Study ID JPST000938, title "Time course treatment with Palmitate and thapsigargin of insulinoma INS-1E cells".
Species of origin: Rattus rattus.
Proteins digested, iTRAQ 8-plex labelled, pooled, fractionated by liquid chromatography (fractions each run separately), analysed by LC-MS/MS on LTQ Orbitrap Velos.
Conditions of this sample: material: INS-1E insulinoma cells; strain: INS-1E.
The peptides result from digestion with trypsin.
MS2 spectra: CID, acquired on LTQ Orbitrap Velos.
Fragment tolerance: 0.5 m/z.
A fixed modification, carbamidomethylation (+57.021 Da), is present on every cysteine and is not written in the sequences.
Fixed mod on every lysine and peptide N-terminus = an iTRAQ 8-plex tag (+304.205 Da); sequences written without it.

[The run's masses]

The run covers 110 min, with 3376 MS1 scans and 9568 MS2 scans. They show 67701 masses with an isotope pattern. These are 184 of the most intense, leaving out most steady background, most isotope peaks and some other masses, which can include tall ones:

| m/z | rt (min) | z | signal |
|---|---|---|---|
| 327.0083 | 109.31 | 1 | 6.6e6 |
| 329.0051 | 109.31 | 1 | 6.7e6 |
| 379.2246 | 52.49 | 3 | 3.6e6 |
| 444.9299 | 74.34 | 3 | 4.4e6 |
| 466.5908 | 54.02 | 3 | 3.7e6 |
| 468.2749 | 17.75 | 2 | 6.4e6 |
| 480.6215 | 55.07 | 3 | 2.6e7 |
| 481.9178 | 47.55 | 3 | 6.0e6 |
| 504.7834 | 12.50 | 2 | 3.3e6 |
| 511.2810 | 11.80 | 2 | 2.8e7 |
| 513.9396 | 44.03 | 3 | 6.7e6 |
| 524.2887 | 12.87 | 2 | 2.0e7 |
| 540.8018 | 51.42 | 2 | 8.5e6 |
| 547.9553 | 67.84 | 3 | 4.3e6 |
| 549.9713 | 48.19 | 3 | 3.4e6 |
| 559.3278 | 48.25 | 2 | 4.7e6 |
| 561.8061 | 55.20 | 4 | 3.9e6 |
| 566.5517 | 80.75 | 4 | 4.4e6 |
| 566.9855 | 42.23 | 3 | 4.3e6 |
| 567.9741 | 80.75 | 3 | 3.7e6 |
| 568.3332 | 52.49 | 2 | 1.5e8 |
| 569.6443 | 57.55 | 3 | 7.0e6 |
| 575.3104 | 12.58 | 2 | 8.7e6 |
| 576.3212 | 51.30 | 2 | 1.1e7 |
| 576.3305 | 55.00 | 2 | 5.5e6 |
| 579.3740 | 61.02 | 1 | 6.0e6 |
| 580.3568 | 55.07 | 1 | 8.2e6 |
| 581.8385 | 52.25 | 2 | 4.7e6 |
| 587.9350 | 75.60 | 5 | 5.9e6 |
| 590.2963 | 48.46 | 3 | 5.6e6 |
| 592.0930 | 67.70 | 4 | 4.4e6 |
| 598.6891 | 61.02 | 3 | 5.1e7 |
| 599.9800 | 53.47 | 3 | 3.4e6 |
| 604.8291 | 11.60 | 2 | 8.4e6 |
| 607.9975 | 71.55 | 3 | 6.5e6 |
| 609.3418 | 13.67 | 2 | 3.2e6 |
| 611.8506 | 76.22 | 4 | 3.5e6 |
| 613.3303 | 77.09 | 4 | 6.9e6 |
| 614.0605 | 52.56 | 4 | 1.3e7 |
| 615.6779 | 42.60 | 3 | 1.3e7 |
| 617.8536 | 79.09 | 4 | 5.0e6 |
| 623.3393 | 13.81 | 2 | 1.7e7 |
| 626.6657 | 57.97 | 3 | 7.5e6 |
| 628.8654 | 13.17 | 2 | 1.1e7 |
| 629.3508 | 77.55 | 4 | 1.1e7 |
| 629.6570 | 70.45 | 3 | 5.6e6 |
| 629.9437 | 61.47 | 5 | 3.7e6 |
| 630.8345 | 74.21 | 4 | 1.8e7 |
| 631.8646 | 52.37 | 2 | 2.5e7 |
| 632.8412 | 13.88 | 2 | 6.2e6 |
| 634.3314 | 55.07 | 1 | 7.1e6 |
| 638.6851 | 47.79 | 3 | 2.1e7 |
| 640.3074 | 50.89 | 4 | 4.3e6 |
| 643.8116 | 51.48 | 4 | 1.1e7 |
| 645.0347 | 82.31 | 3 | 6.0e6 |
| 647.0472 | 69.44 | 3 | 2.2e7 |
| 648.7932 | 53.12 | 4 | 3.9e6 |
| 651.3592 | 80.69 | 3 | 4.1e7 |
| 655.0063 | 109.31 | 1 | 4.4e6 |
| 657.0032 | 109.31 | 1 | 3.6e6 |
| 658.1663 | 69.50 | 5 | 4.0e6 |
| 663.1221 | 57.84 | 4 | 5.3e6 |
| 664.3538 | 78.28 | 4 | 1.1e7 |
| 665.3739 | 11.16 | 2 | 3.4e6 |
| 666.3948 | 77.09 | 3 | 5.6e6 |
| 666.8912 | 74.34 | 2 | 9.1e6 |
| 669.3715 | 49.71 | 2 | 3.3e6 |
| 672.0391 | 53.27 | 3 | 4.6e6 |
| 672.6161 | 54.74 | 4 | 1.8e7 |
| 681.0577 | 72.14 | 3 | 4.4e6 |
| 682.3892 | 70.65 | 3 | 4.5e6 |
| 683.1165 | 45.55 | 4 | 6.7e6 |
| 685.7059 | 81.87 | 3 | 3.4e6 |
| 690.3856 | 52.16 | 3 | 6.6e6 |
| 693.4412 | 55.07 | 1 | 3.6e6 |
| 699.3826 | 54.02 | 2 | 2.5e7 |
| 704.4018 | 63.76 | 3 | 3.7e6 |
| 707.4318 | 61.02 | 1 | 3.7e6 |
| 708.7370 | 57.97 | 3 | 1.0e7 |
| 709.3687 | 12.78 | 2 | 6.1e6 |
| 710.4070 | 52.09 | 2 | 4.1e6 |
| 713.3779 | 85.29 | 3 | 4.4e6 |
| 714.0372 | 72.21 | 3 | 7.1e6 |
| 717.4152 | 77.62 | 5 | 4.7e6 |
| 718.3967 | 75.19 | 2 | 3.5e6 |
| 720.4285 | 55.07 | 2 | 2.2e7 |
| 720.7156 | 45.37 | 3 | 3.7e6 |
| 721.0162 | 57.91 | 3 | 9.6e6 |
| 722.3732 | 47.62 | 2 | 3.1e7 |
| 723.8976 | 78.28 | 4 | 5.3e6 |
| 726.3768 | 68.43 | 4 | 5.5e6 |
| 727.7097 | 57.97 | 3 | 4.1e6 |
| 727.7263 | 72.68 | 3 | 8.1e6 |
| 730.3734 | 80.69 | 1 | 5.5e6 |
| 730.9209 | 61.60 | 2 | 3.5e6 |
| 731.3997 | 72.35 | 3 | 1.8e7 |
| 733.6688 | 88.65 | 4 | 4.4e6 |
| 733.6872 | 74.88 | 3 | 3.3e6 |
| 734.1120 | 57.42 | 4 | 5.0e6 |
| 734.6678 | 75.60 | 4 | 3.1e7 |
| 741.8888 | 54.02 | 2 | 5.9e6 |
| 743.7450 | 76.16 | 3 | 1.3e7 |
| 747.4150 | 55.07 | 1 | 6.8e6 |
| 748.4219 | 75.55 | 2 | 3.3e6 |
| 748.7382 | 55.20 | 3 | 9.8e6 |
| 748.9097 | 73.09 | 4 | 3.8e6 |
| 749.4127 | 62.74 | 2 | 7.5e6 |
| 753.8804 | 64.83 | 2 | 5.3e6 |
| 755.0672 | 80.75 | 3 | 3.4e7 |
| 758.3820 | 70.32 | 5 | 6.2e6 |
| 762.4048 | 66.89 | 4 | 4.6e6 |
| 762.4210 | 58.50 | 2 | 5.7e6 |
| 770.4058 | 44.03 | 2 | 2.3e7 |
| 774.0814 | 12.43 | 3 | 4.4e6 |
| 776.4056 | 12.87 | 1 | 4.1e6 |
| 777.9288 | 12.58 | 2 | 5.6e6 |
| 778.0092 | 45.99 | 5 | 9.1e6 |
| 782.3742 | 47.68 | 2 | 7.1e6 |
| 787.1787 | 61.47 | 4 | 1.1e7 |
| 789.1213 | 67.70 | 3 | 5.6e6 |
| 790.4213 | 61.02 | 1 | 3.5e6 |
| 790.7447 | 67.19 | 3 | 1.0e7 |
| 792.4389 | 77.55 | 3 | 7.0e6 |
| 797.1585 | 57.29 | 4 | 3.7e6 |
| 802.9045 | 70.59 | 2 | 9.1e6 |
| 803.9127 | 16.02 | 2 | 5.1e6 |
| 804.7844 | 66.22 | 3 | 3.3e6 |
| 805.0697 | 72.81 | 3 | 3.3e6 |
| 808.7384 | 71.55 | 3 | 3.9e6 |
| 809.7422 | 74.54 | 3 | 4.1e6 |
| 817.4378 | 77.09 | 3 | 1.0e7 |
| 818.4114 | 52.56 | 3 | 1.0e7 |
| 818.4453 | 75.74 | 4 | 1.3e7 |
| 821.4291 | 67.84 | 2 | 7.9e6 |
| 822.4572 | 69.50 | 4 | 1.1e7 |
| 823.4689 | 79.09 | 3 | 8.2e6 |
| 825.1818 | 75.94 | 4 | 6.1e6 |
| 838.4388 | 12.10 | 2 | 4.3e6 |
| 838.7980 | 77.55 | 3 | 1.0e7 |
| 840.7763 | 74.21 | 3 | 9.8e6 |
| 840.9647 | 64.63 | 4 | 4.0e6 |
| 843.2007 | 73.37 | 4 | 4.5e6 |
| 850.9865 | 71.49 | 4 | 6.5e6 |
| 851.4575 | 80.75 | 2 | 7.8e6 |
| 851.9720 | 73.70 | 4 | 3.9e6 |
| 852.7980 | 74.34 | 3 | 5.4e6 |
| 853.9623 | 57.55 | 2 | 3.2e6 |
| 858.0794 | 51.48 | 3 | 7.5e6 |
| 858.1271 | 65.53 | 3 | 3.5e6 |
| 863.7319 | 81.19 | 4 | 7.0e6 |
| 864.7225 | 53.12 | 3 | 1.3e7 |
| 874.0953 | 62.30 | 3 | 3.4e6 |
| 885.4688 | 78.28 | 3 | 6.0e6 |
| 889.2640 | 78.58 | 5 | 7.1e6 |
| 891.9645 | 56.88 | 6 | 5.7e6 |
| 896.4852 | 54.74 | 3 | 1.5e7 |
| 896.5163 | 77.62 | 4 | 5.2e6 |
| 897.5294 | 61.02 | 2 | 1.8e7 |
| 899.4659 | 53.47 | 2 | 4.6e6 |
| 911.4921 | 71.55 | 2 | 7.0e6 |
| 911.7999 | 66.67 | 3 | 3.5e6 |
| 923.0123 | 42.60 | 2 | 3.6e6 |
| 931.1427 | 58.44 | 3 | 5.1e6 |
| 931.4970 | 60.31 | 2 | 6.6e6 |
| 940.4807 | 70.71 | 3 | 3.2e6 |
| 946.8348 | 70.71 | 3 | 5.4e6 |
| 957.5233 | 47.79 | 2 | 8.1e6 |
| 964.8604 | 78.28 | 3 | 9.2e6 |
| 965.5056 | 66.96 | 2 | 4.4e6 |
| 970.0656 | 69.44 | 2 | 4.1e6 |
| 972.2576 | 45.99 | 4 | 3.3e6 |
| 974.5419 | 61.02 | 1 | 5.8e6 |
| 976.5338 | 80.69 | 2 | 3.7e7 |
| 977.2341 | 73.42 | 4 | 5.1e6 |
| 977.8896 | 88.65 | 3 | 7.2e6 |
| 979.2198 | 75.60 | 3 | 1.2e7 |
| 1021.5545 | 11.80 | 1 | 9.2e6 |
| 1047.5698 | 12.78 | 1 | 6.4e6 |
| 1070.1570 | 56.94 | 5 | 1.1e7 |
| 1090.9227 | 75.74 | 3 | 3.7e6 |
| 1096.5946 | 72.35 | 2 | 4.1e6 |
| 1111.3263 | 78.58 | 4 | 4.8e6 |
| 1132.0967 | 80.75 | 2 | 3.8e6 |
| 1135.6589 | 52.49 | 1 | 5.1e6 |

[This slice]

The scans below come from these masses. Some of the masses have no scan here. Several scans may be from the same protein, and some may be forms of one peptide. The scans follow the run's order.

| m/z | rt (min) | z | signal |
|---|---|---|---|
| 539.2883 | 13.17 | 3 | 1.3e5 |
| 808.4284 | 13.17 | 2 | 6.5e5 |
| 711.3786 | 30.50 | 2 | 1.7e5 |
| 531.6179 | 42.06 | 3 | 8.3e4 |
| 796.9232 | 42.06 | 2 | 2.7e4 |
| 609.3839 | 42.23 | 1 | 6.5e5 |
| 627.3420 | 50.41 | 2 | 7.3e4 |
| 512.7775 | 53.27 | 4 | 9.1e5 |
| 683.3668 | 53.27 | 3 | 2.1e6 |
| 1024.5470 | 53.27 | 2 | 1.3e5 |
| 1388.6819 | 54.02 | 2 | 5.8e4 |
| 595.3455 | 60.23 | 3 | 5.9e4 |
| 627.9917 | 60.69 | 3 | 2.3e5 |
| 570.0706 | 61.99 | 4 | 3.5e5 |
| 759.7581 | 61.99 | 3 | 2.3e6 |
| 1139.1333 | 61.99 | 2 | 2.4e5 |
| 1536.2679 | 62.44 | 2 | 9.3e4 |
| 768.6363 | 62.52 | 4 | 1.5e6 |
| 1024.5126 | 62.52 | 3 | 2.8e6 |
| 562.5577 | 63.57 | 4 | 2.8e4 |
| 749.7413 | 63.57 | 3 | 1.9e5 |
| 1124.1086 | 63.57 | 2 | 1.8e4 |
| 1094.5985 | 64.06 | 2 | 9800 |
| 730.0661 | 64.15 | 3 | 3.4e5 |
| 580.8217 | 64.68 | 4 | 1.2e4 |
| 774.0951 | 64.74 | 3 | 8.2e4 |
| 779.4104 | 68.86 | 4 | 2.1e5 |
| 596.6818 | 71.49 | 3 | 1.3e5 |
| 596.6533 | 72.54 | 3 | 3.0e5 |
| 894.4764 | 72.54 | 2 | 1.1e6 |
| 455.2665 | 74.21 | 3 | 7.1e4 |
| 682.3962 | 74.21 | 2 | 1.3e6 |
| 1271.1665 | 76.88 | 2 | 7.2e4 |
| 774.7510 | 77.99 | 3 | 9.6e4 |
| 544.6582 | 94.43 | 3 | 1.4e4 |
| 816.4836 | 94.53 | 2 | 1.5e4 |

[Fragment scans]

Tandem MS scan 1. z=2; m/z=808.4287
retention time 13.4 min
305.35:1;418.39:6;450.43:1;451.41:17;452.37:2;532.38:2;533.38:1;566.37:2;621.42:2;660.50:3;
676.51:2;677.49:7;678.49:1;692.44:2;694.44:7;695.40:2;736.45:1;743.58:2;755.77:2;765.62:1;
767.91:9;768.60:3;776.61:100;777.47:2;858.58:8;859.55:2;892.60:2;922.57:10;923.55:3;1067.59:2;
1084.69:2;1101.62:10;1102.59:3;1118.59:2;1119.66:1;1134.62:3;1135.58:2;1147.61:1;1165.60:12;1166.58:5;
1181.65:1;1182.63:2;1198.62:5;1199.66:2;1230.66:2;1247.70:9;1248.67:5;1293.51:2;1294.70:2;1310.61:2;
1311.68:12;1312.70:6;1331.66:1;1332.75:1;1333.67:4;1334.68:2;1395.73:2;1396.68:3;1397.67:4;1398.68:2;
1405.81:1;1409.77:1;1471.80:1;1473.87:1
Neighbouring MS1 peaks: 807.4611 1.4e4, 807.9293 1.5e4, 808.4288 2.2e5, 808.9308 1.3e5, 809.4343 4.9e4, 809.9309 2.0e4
Peak labels: 451.41 (y1), 566.37 (y2), 694.44 (y3), 1198.62 (y7), 418.39 (b1), 532.38 (b2), 660.50 (b3), 922.57 (b5), 1165.60 (b7), 677.49 (y3-NH3), 452.37 (y1 13C), 678.49 (y3-NH3 13C), 695.40 (y3 13C), 923.55 (b5 13C), 1166.58 (b7 13C), 1199.66 (y7 13C)
Possible peptides:
1. LNQM[Oxidation]DQDK, probability 0.99
Source protein: DNA replication licensing factor MCM2 (Mcm2, D3ZP96, Rattus norvegicus)

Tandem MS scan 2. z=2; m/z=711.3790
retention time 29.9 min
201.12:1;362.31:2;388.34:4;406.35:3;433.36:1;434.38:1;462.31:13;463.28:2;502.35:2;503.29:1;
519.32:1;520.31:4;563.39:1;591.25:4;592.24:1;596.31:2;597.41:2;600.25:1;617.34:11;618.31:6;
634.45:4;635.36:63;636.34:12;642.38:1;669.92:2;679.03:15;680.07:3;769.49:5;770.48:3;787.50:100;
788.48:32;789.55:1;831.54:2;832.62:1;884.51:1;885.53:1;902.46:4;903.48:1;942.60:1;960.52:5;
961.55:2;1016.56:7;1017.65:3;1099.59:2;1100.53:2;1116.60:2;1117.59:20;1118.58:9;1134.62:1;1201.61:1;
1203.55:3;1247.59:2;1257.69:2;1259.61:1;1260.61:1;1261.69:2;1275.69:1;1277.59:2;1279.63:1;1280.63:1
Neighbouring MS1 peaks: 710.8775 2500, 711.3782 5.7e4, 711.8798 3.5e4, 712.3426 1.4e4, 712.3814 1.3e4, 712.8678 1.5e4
Peak labels: 462.31 (y4), 591.25 (y5), 787.50 (y7), 902.46 (y8), 1016.56 (y9), 406.35 (b1), 520.31 (b2), 635.36 (b3), 831.54 (b5), 960.52 (b6), 1134.62 (b8), 769.49 (y7-H2O), 617.34 (b3-H2O), 1117.59 (b8-NH3), 463.28 (y4 13C), 592.24 (y5 13C), 636.34 (b3 13C), 788.48 (y7 13C), 832.62 (b5 13C), 903.48 (y8 13C), 961.55 (b6 13C), 1017.65 (y9 13C), 1118.58 (b8-NH3 13C)
Possible peptides:
1. TNDPVESSLR, probability 0.99
Source protein: Ankyrin-3 (Ank3, O70511, Rattus norvegicus)

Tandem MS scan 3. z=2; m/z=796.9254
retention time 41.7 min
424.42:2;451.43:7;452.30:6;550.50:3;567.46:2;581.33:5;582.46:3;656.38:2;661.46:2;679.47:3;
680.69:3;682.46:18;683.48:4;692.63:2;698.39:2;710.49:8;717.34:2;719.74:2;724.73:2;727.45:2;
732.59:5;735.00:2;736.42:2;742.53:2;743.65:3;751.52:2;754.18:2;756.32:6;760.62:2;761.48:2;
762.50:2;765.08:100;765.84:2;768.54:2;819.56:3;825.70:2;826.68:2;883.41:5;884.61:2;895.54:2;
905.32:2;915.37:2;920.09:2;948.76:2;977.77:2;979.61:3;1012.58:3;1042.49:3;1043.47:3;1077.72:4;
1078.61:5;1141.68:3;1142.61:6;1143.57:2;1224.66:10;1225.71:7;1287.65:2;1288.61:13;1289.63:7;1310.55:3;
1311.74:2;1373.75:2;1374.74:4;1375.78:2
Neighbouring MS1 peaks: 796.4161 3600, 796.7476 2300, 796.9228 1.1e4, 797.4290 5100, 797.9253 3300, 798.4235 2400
Peak labels: 451.43 (y1), 550.50 (y2), 679.47 (y3), 1012.58 (y6), 1141.68 (y7), 452.30 (b1), 581.33 (b2), 710.49 (b3), 1043.47 (b6), 1142.61 (b7), 424.42 (a1), 682.46 (a3), 1143.57 (b7 13C)
Possible peptides:
1. FEEGM[Oxidation]EVK, probability 0.99
Source protein: tRNA 4-demethylwyosine synthase (AdoMet-dependent) (Tyw1, A0ABZ3NNP0, Rattus norvegicus)

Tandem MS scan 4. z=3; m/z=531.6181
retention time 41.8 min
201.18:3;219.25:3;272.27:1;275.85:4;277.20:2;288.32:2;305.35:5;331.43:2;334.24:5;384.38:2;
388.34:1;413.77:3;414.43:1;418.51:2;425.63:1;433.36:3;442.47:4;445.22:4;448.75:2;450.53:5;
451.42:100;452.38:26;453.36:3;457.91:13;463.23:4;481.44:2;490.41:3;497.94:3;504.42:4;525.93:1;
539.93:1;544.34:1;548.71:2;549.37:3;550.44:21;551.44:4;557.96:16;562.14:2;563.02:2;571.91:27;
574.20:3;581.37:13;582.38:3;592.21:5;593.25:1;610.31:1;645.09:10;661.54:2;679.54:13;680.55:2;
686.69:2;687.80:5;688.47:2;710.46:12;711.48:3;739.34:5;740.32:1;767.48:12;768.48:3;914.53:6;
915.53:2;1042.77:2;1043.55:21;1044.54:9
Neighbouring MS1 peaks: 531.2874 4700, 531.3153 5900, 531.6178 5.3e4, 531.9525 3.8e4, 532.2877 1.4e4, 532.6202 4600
The same neutral mass as scan 3, at another charge and at about the same time. Recurring here: that scan's b2, b3, b6, y1, y2 and y3.
Peak labels: 451.42 (y1), 550.44 (y2), 275.85 (y2++), 679.54 (y3), 413.77 (y4++), 442.47 (y5++), 581.37 (b2), 710.46 (b3), 767.48 (b4), 384.38 (b4++), 914.53 (b5), 457.91 (b5++), 1043.55 (b6), 661.54 (y3-H2O), 497.94 (y6-H2O++), 551.44 (y2 13C), 582.38 (b2 13C), 680.55 (y3 13C), 711.48 (b3 13C), 768.48 (b4 13C), 915.53 (b5 13C), 1044.54 (b6 13C)
Possible peptides:
1. FEEGM[Oxidation]EVK, probability 0.99
Source protein: tRNA 4-demethylwyosine synthase (AdoMet-dependent) (Tyw1, A0ABZ3NNP0, Rattus norvegicus)

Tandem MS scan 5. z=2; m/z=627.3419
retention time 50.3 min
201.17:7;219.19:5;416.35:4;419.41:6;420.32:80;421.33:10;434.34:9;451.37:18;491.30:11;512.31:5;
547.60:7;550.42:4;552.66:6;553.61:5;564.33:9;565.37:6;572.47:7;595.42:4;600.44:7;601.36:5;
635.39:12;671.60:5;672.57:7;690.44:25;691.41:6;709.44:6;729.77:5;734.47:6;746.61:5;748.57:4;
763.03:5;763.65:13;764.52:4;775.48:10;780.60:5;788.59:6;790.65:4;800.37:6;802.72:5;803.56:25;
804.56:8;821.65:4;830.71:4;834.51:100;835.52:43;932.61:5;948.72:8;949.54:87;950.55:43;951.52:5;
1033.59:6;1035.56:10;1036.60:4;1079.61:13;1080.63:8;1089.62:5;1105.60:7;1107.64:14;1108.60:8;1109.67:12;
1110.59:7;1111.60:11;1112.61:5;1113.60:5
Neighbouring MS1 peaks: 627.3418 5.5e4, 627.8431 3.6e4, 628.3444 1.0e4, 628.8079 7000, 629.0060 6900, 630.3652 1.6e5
Peak labels: 451.37 (y3), 564.33 (y4), 635.39 (y5), 763.65 (y6), 834.51 (y7), 420.32 (b1), 491.30 (b2), 690.44 (b4), 803.56 (b5), 1079.61 (b7), 434.34 (y3-NH3), 672.57 (b4-H2O), 932.61 (b6-H2O), 775.48 (a5), 421.33 (b1 13C), 691.41 (b4 13C), 764.52 (y6 13C), 804.56 (b5 13C), 835.52 (y7 13C), 1080.63 (b7 13C)
Possible peptides:
1. DAQAIFER, probability 0.99
Source protein: Zinc finger protein 183 (Rnf113a2, A0A8I5ZN54, Rattus norvegicus)

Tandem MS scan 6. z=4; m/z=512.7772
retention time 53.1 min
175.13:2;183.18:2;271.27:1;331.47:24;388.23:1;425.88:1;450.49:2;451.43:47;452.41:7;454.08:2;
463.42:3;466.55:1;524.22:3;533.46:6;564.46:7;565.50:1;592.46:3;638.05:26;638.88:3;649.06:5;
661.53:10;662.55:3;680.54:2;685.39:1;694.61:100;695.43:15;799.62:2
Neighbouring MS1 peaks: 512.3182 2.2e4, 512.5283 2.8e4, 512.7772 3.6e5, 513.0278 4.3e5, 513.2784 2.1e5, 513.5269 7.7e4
Peak labels: 451.43 (y1), 564.46 (y2), 661.53 (y3), 331.47 (y3++), 533.46 (b2), 638.05 (b8++), 694.61 (b9++), 799.62 (b11++), 452.41 (y1 13C), 565.50 (y2 13C)
Possible peptides:
1. DLEEDHACIPIK, probability 0.99
Source protein: Elongation factor 2 (Eef2, P05197, Rattus norvegicus)

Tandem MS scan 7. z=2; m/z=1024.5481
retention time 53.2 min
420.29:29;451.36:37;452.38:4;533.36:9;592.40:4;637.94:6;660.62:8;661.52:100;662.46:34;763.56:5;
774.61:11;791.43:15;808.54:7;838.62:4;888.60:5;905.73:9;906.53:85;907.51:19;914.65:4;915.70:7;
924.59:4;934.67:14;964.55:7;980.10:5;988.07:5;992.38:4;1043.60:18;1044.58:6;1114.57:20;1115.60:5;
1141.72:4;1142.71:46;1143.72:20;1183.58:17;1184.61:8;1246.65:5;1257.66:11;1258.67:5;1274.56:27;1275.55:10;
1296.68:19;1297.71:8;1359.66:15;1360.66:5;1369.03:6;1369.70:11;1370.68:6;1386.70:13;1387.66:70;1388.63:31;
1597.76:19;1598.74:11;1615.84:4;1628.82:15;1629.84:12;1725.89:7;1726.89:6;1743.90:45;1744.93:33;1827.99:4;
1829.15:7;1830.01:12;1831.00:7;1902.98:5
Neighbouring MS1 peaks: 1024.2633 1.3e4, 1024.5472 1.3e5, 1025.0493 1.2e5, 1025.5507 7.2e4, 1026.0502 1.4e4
Same neutral mass as scan 6, at another charge and at about the same time. Shared peaks include that scan's b2, b8++, y1 and y3.
Peak labels: 451.36 (y1), 661.52 (y3), 774.61 (y4), 934.67 (y5), 1142.71 (y7), 1257.66 (y8), 1386.70 (y9), 1628.82 (y11), 420.29 (b1), 533.36 (b2), 791.43 (b4), 906.53 (b5), 1043.60 (b6), 1114.57 (b7), 1274.56 (b8), 637.94 (b8++), 1387.66 (b9), 1597.76 (b11), 888.60 (b5-H2O), 763.56 (a4), 1246.65 (a8), 1359.66 (a9), 1369.70 (b9-H2O or y9-NH3), 452.38 (y1 13C), 907.51 (b5 13C), 1044.58 (b6 13C), 1115.60 (b7 13C), 1143.72 (y7 13C), 1258.67 (y8 13C), 1275.55 (b8 13C), 1388.63 (b9 13C), 1598.74 (b11 13C), 1629.84 (y11 13C)
Possible peptides:
1. DLEEDHACIPIK, probability 0.99
Source protein: Elongation factor 2 (Eef2, P05197, Rattus norvegicus)

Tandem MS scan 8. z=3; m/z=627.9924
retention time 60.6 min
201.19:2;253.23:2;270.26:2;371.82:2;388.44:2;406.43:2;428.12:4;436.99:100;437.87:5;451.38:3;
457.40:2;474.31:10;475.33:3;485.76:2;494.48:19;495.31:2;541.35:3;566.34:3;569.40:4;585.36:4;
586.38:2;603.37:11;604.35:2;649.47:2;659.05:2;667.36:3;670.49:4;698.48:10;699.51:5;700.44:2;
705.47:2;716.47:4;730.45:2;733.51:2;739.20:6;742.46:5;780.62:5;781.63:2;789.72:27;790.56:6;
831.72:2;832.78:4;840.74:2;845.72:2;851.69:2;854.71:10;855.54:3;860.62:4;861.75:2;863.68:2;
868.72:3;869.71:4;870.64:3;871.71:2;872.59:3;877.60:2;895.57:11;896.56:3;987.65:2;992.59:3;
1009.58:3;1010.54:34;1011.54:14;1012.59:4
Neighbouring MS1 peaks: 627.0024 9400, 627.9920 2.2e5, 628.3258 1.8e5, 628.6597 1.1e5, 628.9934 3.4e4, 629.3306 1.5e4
Peak labels: 474.31 (y4), 603.37 (y5), 872.59 (y7), 436.99 (y7++), 987.65 (y8), 494.48 (y8++), 659.05 (y11++), 566.34 (b2), 667.36 (b3), 780.62 (b4), 895.57 (b5), 1010.54 (b6), 733.51 (b10++), 789.72 (b11++), 854.71 (b12++), 585.36 (y5-H2O), 742.46 (y6-NH3), 649.47 (b3-H2O), 475.33 (y4 13C), 604.35 (y5 13C), 781.63 (b4 13C), 896.56 (b5 13C), 1011.54 (b6 13C)
Possible peptides:
1. TCTLDDLREGIER, probability 0.99
Source protein: Vacuolar protein sorting 13 homolog C (Vps13c, A0A8I5ZMR7, Rattus norvegicus)

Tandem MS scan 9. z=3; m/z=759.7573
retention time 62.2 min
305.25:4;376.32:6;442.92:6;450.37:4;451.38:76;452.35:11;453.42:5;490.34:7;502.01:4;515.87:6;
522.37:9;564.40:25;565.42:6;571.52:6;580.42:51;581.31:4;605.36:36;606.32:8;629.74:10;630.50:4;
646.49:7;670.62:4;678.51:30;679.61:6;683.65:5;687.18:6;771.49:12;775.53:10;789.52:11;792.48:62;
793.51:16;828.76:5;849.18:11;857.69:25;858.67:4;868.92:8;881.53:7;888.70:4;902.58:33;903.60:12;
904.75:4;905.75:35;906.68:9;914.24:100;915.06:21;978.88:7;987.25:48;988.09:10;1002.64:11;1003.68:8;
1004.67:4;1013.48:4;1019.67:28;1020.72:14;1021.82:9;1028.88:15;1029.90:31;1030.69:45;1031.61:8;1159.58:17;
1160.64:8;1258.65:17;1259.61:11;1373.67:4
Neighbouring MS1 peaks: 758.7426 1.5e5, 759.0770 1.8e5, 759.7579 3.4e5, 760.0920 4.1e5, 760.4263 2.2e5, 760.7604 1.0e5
Peak labels: 451.38 (y1), 564.40 (y2), 678.51 (y3), 792.48 (y4), 905.75 (y5), 1019.67 (y6), 376.32 (b1), 490.34 (b2), 605.36 (b3), 789.52 (b5), 902.58 (b6), 1030.69 (b7), 515.87 (b7++), 1159.58 (b8), 580.42 (b8++), 1258.65 (b9), 629.74 (b9++), 687.18 (b10++), 857.69 (b13++), 914.24 (b14++), 775.53 (y4-NH3), 888.70 (y5-NH3), 1002.64 (y6-NH3), 771.49 (b5-H2O), 571.52 (b8-H2O++), 452.35 (y1 13C), 565.42 (y2 13C), 606.32 (b3 13C), 679.61 (y3 13C), 793.51 (y4 13C), 903.60 (b6 13C), 906.68 (y5 13C), 1003.68 (y6-NH3 13C), 1020.72 (y6 13C), 1031.61 (b7 13C), 1160.64 (b8 13C), 1259.61 (b9 13C)
Possible peptides:
1. ANDPSLQEVNLNNIK, probability 0.99
Source protein: Tropomodulin-2 (Tmod2, P70566, Rattus norvegicus)

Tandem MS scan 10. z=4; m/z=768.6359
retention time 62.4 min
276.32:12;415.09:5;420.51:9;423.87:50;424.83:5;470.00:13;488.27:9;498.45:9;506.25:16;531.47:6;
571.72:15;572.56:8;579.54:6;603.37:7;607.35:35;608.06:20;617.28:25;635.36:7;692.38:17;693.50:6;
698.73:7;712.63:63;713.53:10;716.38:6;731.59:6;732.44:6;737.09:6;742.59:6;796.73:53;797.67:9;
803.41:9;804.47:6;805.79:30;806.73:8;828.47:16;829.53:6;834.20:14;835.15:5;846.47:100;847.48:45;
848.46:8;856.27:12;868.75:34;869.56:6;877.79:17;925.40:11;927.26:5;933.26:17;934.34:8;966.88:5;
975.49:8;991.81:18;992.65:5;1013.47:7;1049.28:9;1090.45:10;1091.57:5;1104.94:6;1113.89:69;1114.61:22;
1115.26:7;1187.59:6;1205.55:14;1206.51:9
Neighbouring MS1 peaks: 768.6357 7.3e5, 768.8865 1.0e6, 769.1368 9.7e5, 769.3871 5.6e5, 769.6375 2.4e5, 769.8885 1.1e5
Peak labels: 276.32 (y2), 506.25 (y4), 635.36 (y5), 692.38 (y6), 846.47 (y8), 423.87 (y8++), 975.49 (y9), 1090.45 (y10), 1205.55 (y11), 420.51 (b5++), 470.00 (b6++), 498.45 (b7++), 571.72 (b8++), 607.35 (b9++), 712.63 (b11++), 805.79 (b13++), 834.20 (b14++), 877.79 (b15++), 991.81 (b17++), 1049.28 (b18++), 1113.89 (b19++), 617.28 (y5-H2O), 828.47 (y8-H2O), 1187.59 (y11-H2O), 796.73 (b13-H2O++), 868.75 (b15-H2O++), 488.27 (y4-H2O or y9++), 693.50 (y6 13C), 829.53 (y8-H2O 13C), 847.48 (y8 13C), 1091.57 (y10 13C), 1206.51 (y11 13C)
Possible peptides:
1. LGQHVVGM[Oxidation]APLSVGSLDDEPGGETETR, probability 0.99
Source protein: Elongation factor Ts, mitochondrial (Tsfm, Q9QYU2, Rattus norvegicus)

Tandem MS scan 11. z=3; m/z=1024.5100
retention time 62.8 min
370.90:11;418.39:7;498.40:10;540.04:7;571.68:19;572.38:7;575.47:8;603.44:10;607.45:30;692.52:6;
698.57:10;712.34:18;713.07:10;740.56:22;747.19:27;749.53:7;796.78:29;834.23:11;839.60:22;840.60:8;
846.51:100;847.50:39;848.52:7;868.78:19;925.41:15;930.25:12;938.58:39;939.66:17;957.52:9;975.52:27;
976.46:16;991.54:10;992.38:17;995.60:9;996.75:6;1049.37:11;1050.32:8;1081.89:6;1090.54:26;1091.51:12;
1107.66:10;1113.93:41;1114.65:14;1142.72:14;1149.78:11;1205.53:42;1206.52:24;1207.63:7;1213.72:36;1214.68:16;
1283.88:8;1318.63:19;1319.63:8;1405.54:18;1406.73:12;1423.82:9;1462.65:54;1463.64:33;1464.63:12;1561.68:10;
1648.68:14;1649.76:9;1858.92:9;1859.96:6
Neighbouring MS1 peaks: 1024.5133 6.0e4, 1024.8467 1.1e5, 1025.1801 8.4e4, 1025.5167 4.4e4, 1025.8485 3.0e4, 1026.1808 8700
Same neutral mass as scan 10, at another charge and at about the same time. Shared peaks include scan 10's b17++, b18++, b19++, y6, y8, y9, y10 and y11.
Peak labels: 692.52 (y6), 749.53 (y7), 846.51 (y8), 975.52 (y9), 1090.54 (y10), 1205.53 (y11), 1318.63 (y12), 1405.54 (y13), 1462.65 (y14), 1561.68 (y15), 1648.68 (y16), 1858.92 (y18), 930.25 (y18++), 418.39 (b1), 603.44 (b3), 740.56 (b4), 370.90 (b4++), 839.60 (b5), 938.58 (b6), 995.60 (b7), 498.40 (b7++), 1142.72 (b8), 1213.72 (b9), 607.45 (b9++), 1423.82 (b11), 834.23 (b14++), 991.54 (b17++), 1049.37 (b18++), 1113.93 (b19++), 1283.88 (b23++), 957.52 (y9-H2O), 575.47 (a3), 1114.65 (a8), 840.60 (b5 13C), 847.50 (y8 13C), 939.66 (b6 13C), 976.46 (y9 13C), 996.75 (b7 13C), 1091.51 (y10 13C), 1206.52 (y11 13C), 1214.68 (b9 13C), 1319.63 (y12 13C), 1406.73 (y13 13C), 1463.64 (y14 13C), 1649.76 (y16 13C), 1859.96 (y18 13C)
Possible peptides:
1. LGQHVVGM[Oxidation]APLSVGSLDDEPGGETETR, probability 0.99
Source protein: Elongation factor Ts, mitochondrial (Tsfm, Q9QYU2, Rattus norvegicus)

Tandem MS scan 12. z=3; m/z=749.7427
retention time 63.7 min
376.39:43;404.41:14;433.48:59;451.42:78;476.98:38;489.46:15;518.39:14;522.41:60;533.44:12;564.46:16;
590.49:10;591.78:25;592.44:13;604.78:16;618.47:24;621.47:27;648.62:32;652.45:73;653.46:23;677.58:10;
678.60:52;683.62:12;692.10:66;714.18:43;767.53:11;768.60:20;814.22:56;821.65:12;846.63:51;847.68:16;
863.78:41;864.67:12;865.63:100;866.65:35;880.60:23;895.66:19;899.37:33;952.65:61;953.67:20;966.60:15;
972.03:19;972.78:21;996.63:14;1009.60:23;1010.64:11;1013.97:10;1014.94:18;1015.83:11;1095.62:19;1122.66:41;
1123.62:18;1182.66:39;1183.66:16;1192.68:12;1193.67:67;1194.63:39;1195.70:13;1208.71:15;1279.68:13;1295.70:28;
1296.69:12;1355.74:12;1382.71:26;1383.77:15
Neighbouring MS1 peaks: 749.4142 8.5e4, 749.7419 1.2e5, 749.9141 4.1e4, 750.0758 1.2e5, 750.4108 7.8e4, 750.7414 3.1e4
Peak labels: 451.42 (y1), 522.41 (y2), 621.47 (y3), 821.65 (y5), 376.39 (b1), 966.60 (b6), 1095.62 (b7), 1208.71 (b8), 604.78 (b8++), 1355.74 (b9), 678.60 (b9++), 714.18 (b10++), 814.22 (b12++), 863.78 (b13++), 899.37 (b14++), 433.48 (y1-H2O)
Possible peptides:
1. AYEGQIEIM[Oxidation]AAEVAK, probability 0.90
Source protein: Structural maintenance of chromosomes protein (Smc2, D4A5Q2, Rattus norvegicus)

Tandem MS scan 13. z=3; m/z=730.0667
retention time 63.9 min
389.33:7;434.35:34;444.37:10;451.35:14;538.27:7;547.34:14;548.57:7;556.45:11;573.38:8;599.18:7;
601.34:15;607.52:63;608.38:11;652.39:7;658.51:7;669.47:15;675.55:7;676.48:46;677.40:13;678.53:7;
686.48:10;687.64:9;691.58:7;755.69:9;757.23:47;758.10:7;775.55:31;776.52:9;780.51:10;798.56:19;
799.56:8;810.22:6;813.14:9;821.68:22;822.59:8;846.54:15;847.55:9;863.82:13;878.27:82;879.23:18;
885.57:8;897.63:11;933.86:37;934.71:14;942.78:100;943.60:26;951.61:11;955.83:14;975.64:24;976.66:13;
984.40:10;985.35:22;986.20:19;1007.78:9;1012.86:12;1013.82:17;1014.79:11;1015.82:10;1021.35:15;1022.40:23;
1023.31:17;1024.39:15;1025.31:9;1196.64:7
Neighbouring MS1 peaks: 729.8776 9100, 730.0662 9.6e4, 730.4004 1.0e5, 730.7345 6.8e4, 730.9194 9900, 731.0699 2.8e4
Peak labels: 444.37 (y3), 573.38 (y4), 686.48 (y5), 607.52 (y11++), 757.23 (y14++), 821.68 (y15++), 878.27 (y16++), 434.35 (b1), 547.34 (b2), 676.48 (b3), 775.55 (b4), 846.54 (b5), 975.64 (b6), 1007.78 (b16++), 556.45 (y4-NH3), 669.47 (y5-NH3), 798.56 (y6-NH3), 897.63 (y7-NH3), 1196.64 (y11-NH3), 658.51 (b3-H2O), 677.40 (b3 13C), 776.52 (b4 13C), 847.55 (b5 13C), 976.66 (b6 13C)
Possible peptides:
1. ELEVAEGGGQVELERLR, probability 0.99
Source protein: Hsp90 co-chaperone Cdc37 (Cdc37, Q63692, Rattus norvegicus)

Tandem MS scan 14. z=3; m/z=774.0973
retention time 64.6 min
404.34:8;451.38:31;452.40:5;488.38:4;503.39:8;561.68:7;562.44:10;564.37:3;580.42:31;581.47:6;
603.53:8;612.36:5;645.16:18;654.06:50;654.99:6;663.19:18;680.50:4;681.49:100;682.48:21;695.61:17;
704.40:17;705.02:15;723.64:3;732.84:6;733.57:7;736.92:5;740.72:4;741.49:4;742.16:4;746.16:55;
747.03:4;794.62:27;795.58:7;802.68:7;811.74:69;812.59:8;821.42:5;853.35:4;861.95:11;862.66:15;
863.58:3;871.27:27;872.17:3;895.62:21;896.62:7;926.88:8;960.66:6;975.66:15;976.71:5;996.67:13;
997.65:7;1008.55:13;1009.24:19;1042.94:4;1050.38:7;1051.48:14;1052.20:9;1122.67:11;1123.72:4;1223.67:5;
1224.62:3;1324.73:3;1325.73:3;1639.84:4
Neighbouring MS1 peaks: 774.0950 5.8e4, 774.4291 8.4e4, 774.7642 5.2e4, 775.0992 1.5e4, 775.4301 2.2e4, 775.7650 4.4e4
Peak labels: 451.38 (y1), 580.42 (y2), 681.49 (y3), 794.62 (y4), 895.62 (y5), 996.67 (y6), 404.34 (b1), 503.39 (b2), 733.57 (b4), 975.66 (b6), 1122.67 (b7), 1223.67 (b8), 612.36 (b8++), 1324.73 (b9), 663.19 (b9++), 1639.84 (b12), 871.27 (b13++), 603.53 (b8-H2O++), 654.06 (b9-H2O++), 704.40 (b10-H2O++), 811.74 (b12-H2O++), 861.95 (b13-H2O++), 452.40 (y1 13C), 581.47 (y2 13C), 682.48 (y3 13C), 795.58 (y4 13C), 896.62 (y5 13C), 976.71 (b6 13C), 997.65 (y6 13C), 1123.72 (b7 13C), 1224.62 (b8 13C), 1325.73 (b9 13C)
Possible peptides:
1. VVTEEIM[Oxidation]TTTTITEK, probability 0.99
Source protein: Ankyrin-3 (Ank3, O70511, Rattus norvegicus)

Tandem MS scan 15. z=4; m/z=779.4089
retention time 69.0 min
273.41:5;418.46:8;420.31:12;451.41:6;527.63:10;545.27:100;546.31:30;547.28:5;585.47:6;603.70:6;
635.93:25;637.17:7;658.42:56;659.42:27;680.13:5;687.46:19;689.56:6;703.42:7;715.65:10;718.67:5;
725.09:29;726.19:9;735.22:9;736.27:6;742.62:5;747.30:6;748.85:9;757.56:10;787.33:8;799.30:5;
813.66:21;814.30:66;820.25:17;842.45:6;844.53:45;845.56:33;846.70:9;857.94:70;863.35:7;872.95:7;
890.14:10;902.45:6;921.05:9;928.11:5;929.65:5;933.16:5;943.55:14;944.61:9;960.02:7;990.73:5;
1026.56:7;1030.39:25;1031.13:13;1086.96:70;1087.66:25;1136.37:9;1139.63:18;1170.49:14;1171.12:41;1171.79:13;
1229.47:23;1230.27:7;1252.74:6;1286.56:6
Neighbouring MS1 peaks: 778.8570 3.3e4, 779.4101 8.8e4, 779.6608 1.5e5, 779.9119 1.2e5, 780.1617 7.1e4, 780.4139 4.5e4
Peak labels: -
Possible peptides: no peptide assigned

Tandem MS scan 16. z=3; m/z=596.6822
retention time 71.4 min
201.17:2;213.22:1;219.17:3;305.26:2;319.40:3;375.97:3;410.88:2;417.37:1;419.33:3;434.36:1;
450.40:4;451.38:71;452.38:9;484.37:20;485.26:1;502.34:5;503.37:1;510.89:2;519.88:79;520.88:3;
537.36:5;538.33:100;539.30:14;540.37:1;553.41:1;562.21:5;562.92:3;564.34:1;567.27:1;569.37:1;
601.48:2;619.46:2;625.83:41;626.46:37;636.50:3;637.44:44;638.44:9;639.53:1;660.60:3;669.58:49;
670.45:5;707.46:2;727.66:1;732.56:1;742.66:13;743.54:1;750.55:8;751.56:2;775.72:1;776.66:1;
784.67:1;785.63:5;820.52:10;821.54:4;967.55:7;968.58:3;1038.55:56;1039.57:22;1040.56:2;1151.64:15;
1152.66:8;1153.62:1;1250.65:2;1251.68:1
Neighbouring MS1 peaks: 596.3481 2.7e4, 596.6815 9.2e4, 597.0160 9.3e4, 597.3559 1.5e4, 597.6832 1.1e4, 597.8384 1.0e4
Peak labels: 451.38 (y1), 538.33 (y2), 637.44 (y3), 319.40 (y3++), 750.55 (y4), 375.97 (y4++), 820.52 (b5), 967.55 (b6), 484.37 (b6++), 1038.55 (b7), 519.88 (b7++), 1151.64 (b8), 625.83 (b9++), 669.58 (b10++), 619.46 (y3-H2O), 660.60 (b10-H2O++), 452.38 (y1 13C), 539.30 (y2 13C), 638.44 (y3 13C), 751.56 (y4 13C), 1039.57 (b7 13C), 1152.66 (b8 13C)
Possible peptides:
1. TEGDIFAIVSK, probability 0.99
Source protein: Activating signal cointegrator 1 complex subunit 3 (Ascc3, F1LPQ2, Rattus norvegicus)

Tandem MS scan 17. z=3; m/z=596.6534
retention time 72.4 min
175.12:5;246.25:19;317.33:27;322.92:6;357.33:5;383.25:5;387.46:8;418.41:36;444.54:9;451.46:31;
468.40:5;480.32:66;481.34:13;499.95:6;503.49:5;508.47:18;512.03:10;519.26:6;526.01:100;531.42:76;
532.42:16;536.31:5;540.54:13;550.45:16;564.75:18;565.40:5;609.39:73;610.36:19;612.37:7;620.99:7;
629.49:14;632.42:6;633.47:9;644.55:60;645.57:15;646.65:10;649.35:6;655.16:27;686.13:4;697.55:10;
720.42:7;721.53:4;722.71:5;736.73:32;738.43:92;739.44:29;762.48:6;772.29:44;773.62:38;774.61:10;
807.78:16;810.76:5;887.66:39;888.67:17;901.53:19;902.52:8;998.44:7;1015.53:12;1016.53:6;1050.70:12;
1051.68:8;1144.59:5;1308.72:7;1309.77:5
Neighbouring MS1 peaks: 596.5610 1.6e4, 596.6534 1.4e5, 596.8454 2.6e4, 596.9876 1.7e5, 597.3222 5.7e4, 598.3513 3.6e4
Peak labels: 175.12 (y1), 246.25 (y2), 317.33 (y3), 480.32 (y4), 609.39 (y5), 738.43 (y6), 901.53 (y7), 451.46 (y7++), 1015.53 (y8), 508.47 (y8++), 1144.59 (y9), 629.49 (y10++), 686.13 (y11++), 418.41 (b1), 531.42 (b2), 644.55 (b3), 773.62 (b4), 887.66 (b5), 444.54 (b5++), 1050.70 (b6), 526.01 (b6++), 1308.72 (b8), 655.16 (b8++), 736.73 (b9++), 772.29 (b10++), 807.78 (b11++), 720.42 (y6-H2O), 503.49 (a2), 481.34 (y4 13C), 532.42 (b2 13C), 610.36 (y5 13C), 645.57 (b3 13C), 739.44 (y6 13C), 774.61 (b4 13C), 888.67 (b5 13C), 902.52 (y7 13C), 1016.53 (y8 13C), 1051.68 (b6 13C), 1309.77 (b8 13C)
Possible peptides:
1. LLLENYEEYAAR, probability 0.99
Source protein: Ubiquitin-conjugating enzyme E2 S (Ube2s, B5DFI8, Rattus norvegicus)

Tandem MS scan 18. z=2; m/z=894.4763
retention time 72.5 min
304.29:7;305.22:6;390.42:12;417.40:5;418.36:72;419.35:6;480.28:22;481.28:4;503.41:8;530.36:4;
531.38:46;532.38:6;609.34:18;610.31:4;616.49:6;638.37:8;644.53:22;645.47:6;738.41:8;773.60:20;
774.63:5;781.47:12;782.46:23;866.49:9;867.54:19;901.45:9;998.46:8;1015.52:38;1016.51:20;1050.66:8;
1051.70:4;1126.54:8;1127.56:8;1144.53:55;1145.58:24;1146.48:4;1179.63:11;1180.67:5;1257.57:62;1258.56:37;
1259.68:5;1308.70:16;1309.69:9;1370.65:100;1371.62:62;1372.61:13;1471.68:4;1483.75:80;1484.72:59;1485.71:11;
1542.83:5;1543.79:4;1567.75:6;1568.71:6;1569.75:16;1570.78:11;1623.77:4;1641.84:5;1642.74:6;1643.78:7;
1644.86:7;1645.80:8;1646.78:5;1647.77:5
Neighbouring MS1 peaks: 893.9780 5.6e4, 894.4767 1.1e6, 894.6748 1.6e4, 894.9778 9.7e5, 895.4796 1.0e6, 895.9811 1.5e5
The same neutral mass as scan 17, at another charge and at about the same time. Shared peaks include scan 17's b6, b8, y4, y5, y6, y7, y8 and y9.
Peak labels: 480.28 (y4), 609.34 (y5), 738.41 (y6), 901.45 (y7), 1015.52 (y8), 1144.53 (y9), 1257.57 (y10), 1370.65 (y11), 418.36 (b1), 531.38 (b2), 644.53 (b3), 773.60 (b4), 1050.66 (b6), 1179.63 (b7), 1308.70 (b8), 1471.68 (b9), 1542.83 (b10), 998.46 (y8-NH3), 1126.54 (y9-H2O), 390.42 (a1), 503.41 (a2), 616.49 (a3), 419.35 (b1 13C), 481.28 (y4 13C), 532.38 (b2 13C), 610.31 (y5 13C), 645.47 (b3 13C), 774.63 (b4 13C), 1016.51 (y8 13C), 1051.70 (b6 13C), 1145.58 (y9 13C), 1180.67 (b7 13C), 1258.56 (y10 13C), 1309.69 (b8 13C), 1371.62 (y11 13C), 1543.79 (b10 13C)
Possible peptides:
1. LLLENYEEYAAR, probability 0.99
Source protein: Ubiquitin-conjugating enzyme E2 S (Ube2s, B5DFI8, Rattus norvegicus)

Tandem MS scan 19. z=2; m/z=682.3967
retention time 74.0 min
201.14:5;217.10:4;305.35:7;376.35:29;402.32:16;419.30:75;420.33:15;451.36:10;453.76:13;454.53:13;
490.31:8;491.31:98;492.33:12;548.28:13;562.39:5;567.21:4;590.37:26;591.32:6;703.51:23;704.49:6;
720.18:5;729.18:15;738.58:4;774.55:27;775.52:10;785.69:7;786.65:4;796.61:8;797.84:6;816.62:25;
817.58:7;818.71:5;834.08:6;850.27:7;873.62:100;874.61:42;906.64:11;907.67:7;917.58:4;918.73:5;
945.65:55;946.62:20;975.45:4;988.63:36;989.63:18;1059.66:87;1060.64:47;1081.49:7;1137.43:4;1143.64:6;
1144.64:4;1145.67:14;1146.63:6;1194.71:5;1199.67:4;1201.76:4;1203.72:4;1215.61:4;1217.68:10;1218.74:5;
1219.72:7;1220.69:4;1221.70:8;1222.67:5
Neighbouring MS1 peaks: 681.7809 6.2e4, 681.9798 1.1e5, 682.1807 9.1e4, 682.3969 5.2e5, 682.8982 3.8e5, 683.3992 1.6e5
Peak labels: 419.30 (y3), 548.28 (y4), 774.55 (y6), 873.62 (y7), 988.63 (y8), 376.35 (b1), 491.31 (b2), 590.37 (b3), 703.51 (b4), 816.62 (b5), 945.65 (b6), 402.32 (y3-NH3), 562.39 (a3), 420.33 (y3 13C), 492.33 (b2 13C), 591.32 (b3 13C), 704.49 (b4 13C), 775.52 (y6 13C), 817.58 (b5 13C), 874.61 (y7 13C), 946.62 (b6 13C), 989.63 (y8 13C)
Possible peptides:
1. ADVLLEPFR, probability 0.99
Source protein: Alpha-methylacyl-CoA racemase (Amacr, P70473, Rattus norvegicus)

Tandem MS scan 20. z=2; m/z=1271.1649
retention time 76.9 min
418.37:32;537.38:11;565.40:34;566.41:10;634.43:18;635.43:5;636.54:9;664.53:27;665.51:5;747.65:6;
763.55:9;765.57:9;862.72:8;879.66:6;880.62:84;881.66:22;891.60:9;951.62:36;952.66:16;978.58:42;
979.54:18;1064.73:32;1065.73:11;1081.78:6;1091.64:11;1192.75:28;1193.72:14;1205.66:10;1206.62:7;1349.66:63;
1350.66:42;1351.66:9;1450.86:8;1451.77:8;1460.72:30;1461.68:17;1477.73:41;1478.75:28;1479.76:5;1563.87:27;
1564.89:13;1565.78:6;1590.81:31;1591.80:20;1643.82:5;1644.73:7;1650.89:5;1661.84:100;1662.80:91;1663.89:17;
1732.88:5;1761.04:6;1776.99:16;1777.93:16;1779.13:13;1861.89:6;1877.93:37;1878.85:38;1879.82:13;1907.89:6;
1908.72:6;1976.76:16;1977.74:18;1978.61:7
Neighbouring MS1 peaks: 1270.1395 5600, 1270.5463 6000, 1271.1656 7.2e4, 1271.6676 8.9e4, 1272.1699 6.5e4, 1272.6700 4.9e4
Peak labels: 634.43 (y5), 763.55 (y6), 891.60 (y7), 978.58 (y8), 1091.64 (y9), 1205.66 (y10), 1349.66 (y12), 1477.73 (y13), 1590.81 (y14), 1661.84 (y15), 1776.99 (y16), 1877.93 (y17), 418.37 (b1), 565.40 (b2), 664.53 (b3), 765.57 (b4), 880.62 (b5), 951.62 (b6), 1064.73 (b7), 1192.75 (b8), 1450.86 (b11), 1563.87 (b12), 1650.89 (b13), 1460.72 (y13-NH3), 1643.82 (y15-H2O), 1644.73 (y15-NH3), 747.65 (b4-H2O), 862.72 (b5-H2O), 1761.04 (b14-H2O), 537.38 (a2), 636.54 (a3), 566.41 (b2 13C), 635.43 (y5 13C), 665.51 (b3 13C), 881.66 (b5 13C), 952.66 (b6 13C), 979.54 (y8 13C), 1065.73 (b7 13C), 1193.72 (b8 13C), 1206.62 (y10 13C), 1350.66 (y12 13C), 1451.77 (b11 13C), 1461.68 (y13-NH3 13C), 1478.75 (y13 13C), 1564.89 (b12 13C), 1591.80 (y14 13C), 1662.80 (y15 13C), 1777.93 (y16 13C), 1878.85 (y17 13C)
Possible peptides:
1. LFVTDALQSGNISQESCVLR, probability 0.99
Source protein: Complex I assembly factor TMEM126B, mitochondrial (Tmem126b, B2RZD2, Rattus norvegicus)

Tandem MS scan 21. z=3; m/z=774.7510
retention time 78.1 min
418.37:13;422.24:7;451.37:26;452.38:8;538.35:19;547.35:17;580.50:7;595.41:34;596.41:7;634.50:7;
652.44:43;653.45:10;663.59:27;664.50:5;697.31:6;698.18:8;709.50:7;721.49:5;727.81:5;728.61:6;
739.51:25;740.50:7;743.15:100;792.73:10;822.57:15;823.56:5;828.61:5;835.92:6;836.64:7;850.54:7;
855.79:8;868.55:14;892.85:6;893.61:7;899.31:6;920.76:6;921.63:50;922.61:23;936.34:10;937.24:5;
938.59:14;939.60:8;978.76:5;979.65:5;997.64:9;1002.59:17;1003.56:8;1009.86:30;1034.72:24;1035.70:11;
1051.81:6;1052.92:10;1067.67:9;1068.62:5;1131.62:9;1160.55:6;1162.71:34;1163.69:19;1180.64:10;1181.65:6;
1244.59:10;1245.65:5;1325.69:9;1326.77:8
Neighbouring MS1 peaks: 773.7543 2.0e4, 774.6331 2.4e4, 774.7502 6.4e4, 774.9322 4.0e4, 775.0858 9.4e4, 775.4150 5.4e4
Peak labels: 451.37 (y1), 538.35 (y2), 595.41 (y3), 652.44 (y4), 739.51 (y5), 868.55 (y6), 997.64 (y7), 1160.55 (y8), 580.50 (b2), 709.50 (b3), 822.57 (b4), 921.63 (b5), 1034.72 (b6), 1162.71 (b7), 1325.69 (b8), 663.59 (b8++), 792.73 (b10++), 835.92 (b11++), 634.50 (y4-H2O), 721.49 (y5-H2O), 850.54 (y6-H2O), 855.79 (b12-H2O++), 936.34 (y14++ or b14++), 596.41 (y3 13C), 653.45 (y4 13C), 740.50 (y5 13C), 823.56 (b4 13C), 922.61 (b5 13C), 1035.70 (b6 13C), 1163.69 (b7 13C), 1326.77 (b8 13C)
Possible peptides:
1. FQELVLQYEESGGSK, probability 0.99
Source protein: tRNA 4-demethylwyosine synthase (AdoMet-dependent) (Tyw1, A0ABZ3NNP0, Rattus norvegicus)

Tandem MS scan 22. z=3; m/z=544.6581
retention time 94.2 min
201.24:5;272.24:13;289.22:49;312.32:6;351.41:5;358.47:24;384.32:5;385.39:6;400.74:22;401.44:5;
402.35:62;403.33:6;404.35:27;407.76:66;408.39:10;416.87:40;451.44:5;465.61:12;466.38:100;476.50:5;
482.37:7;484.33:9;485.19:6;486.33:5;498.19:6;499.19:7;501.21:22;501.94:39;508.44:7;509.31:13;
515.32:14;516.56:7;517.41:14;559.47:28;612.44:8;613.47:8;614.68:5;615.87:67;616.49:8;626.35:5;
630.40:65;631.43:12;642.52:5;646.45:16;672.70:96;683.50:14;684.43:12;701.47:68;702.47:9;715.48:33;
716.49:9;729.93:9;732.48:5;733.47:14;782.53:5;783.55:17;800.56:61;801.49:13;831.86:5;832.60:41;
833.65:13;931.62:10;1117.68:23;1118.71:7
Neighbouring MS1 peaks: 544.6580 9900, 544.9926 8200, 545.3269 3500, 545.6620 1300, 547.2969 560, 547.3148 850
Peak labels: 289.22 (y2), 402.35 (y3), 515.32 (y4), 630.40 (y5), 701.47 (y6), 351.41 (y6++), 800.56 (y7), 400.74 (y7++), 404.35 (b1), 517.41 (b2), 646.45 (b3), 733.47 (b4), 832.60 (b5), 416.87 (b5++), 931.62 (b6), 466.38 (b6++), 501.94 (b7++), 1117.68 (b8), 559.47 (b8++), 615.87 (b9++), 672.70 (b10++), 272.24 (y2-NH3), 384.32 (y3-H2O), 612.44 (y5-H2O), 613.47 (y5-NH3), 782.53 (y7-H2O), 715.48 (b4-H2O), 403.33 (y3 13C), 631.43 (y5 13C), 702.47 (y6 13C), 716.49 (b4-H2O 13C), 801.49 (y7 13C), 833.65 (b5 13C), 1118.71 (b8 13C)
Possible peptides:
1. VLESVVADLLNR, probability 0.99
Source protein: Vacuolar protein sorting 13 homolog C (Vps13c, A0A8I5ZMR7, Rattus norvegicus)

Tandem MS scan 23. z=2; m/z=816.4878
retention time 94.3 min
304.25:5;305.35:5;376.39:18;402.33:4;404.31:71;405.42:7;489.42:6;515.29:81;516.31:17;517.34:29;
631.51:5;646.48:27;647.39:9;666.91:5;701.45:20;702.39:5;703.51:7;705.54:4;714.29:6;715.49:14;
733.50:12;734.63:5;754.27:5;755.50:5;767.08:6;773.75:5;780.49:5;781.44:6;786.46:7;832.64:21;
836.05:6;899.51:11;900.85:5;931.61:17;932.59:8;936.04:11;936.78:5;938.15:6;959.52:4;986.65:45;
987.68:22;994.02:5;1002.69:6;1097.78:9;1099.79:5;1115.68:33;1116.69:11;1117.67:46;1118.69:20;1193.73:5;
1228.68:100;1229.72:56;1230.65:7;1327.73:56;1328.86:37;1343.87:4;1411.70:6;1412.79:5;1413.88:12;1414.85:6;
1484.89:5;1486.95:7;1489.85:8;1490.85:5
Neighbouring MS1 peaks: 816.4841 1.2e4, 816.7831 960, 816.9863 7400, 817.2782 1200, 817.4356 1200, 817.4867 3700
The same neutral mass as scan 22, at another charge and at about the same time. Shared peaks include scan 22's b3, b4, b5, b6, b8, y3, y4 and y6.
Peak labels: 402.33 (y3), 515.29 (y4), 701.45 (y6), 899.51 (y8), 986.65 (y9), 1115.68 (y10), 1228.68 (y11), 404.31 (b1), 517.34 (b2), 646.48 (b3), 733.50 (b4), 832.64 (b5), 931.61 (b6), 1002.69 (b7), 1117.67 (b8), 1343.87 (b10), 715.49 (b4-H2O), 1099.79 (b8-H2O), 376.39 (a1), 489.42 (a2), 705.54 (a4), 405.42 (b1 13C), 516.31 (y4 13C), 647.39 (b3 13C), 702.39 (y6 13C), 734.63 (b4 13C), 932.59 (b6 13C), 987.68 (y9 13C), 1116.69 (y10 13C), 1118.69 (b8 13C), 1229.72 (y11 13C)
Possible peptides:
1. VLESVVADLLNR, probability 0.99
Source protein: Vacuolar protein sorting 13 homolog C (Vps13c, A0A8I5ZMR7, Rattus norvegicus)

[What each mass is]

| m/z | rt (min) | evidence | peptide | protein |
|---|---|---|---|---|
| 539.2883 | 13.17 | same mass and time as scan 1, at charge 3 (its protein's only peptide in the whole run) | LNQM[Oxidation]DQDK | Mcm2 (rests on one peptide) |
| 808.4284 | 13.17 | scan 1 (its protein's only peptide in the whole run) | LNQM[Oxidation]DQDK | Mcm2 (rests on one peptide) |
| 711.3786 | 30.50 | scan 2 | TNDPVESSLR | Ank3 |
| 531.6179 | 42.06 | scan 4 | FEEGM[Oxidation]EVK | Tyw1 |
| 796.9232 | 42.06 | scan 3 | FEEGM[Oxidation]EVK | Tyw1 |
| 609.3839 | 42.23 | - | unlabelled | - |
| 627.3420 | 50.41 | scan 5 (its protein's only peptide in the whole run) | DAQAIFER | Rnf113a2 (rests on one peptide) |
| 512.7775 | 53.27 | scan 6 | DLEEDHACIPIK | Eef2 |
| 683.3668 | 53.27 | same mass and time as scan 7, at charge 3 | DLEEDHACIPIK | Eef2 |
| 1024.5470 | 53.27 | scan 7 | DLEEDHACIPIK | Eef2 |
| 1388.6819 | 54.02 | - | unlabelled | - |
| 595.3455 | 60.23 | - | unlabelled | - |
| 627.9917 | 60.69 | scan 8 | TCTLDDLREGIER | Vps13c |
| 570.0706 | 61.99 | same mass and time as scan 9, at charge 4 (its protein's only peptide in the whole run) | ANDPSLQEVNLNNIK | Tmod2 (rests on one peptide) |
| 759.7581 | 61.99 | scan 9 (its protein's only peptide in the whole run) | ANDPSLQEVNLNNIK | Tmod2 (rests on one peptide) |
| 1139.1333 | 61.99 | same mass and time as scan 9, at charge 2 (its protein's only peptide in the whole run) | ANDPSLQEVNLNNIK | Tmod2 (rests on one peptide) |
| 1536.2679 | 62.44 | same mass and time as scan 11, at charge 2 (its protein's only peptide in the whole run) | LGQHVVGM[Oxidation]APLSVGSLDDEPGGETETR | Tsfm (rests on one peptide) |
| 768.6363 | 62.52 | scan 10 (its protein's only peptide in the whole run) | LGQHVVGM[Oxidation]APLSVGSLDDEPGGETETR | Tsfm (rests on one peptide) |
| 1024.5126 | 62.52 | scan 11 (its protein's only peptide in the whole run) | LGQHVVGM[Oxidation]APLSVGSLDDEPGGETETR | Tsfm (rests on one peptide) |
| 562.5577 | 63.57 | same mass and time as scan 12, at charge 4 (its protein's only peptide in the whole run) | AYEGQIEIM[Oxidation]AAEVAK | Smc2 (rests on one peptide) |
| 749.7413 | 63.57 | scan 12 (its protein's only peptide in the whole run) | AYEGQIEIM[Oxidation]AAEVAK | Smc2 (rests on one peptide) |
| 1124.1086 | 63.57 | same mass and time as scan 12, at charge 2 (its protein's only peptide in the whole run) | AYEGQIEIM[Oxidation]AAEVAK | Smc2 (rests on one peptide) |
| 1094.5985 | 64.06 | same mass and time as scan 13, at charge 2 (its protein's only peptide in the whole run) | ELEVAEGGGQVELERLR | Cdc37 (rests on one peptide) |
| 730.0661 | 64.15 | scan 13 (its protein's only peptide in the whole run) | ELEVAEGGGQVELERLR | Cdc37 (rests on one peptide) |
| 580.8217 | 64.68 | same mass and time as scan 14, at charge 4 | VVTEEIM[Oxidation]TTTTITEK | Ank3 |
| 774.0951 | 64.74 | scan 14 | VVTEEIM[Oxidation]TTTTITEK | Ank3 |
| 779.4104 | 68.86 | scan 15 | unlabelled | - |
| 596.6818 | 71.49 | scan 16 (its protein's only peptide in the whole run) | TEGDIFAIVSK | Ascc3 (rests on one peptide) |
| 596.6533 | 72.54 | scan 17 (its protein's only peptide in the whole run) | LLLENYEEYAAR | Ube2s (rests on one peptide) |
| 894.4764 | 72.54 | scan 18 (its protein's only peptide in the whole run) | LLLENYEEYAAR | Ube2s (rests on one peptide) |
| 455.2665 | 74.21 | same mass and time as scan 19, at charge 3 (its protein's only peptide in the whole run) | ADVLLEPFR | Amacr (rests on one peptide) |
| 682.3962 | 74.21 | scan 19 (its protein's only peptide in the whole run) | ADVLLEPFR | Amacr (rests on one peptide) |
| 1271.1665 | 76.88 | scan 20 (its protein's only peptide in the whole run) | LFVTDALQSGNISQESCVLR | Tmem126b (rests on one peptide) |
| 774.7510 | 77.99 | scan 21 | FQELVLQYEESGGSK | Tyw1 |
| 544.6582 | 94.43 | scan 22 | VLESVVADLLNR | Vps13c |
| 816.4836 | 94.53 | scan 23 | VLESVVADLLNR | Vps13c |

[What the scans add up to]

- Scans 2 and 14: 2 peptides of Ankyrin-3 (Ank3, O70511, Rattus norvegicus). These scans cover residues 825-839 and 1328-1337 of its 2622 residues.
- Scans 3, 4 and 21: 2 peptides of tRNA 4-demethylwyosine synthase (AdoMet-dependent) (Tyw1, A0ABZ3NNP0, Rattus norvegicus). These scans cover residues 571-578 and 775-789 of its 832 residues.
- Scans 8, 22 and 23: 2 peptides of Vacuolar protein sorting 13 homolog C (Vps13c, A0A8I5ZMR7, Rattus norvegicus). These scans cover residues 2-13 and 1969-1981 of its 3718 residues.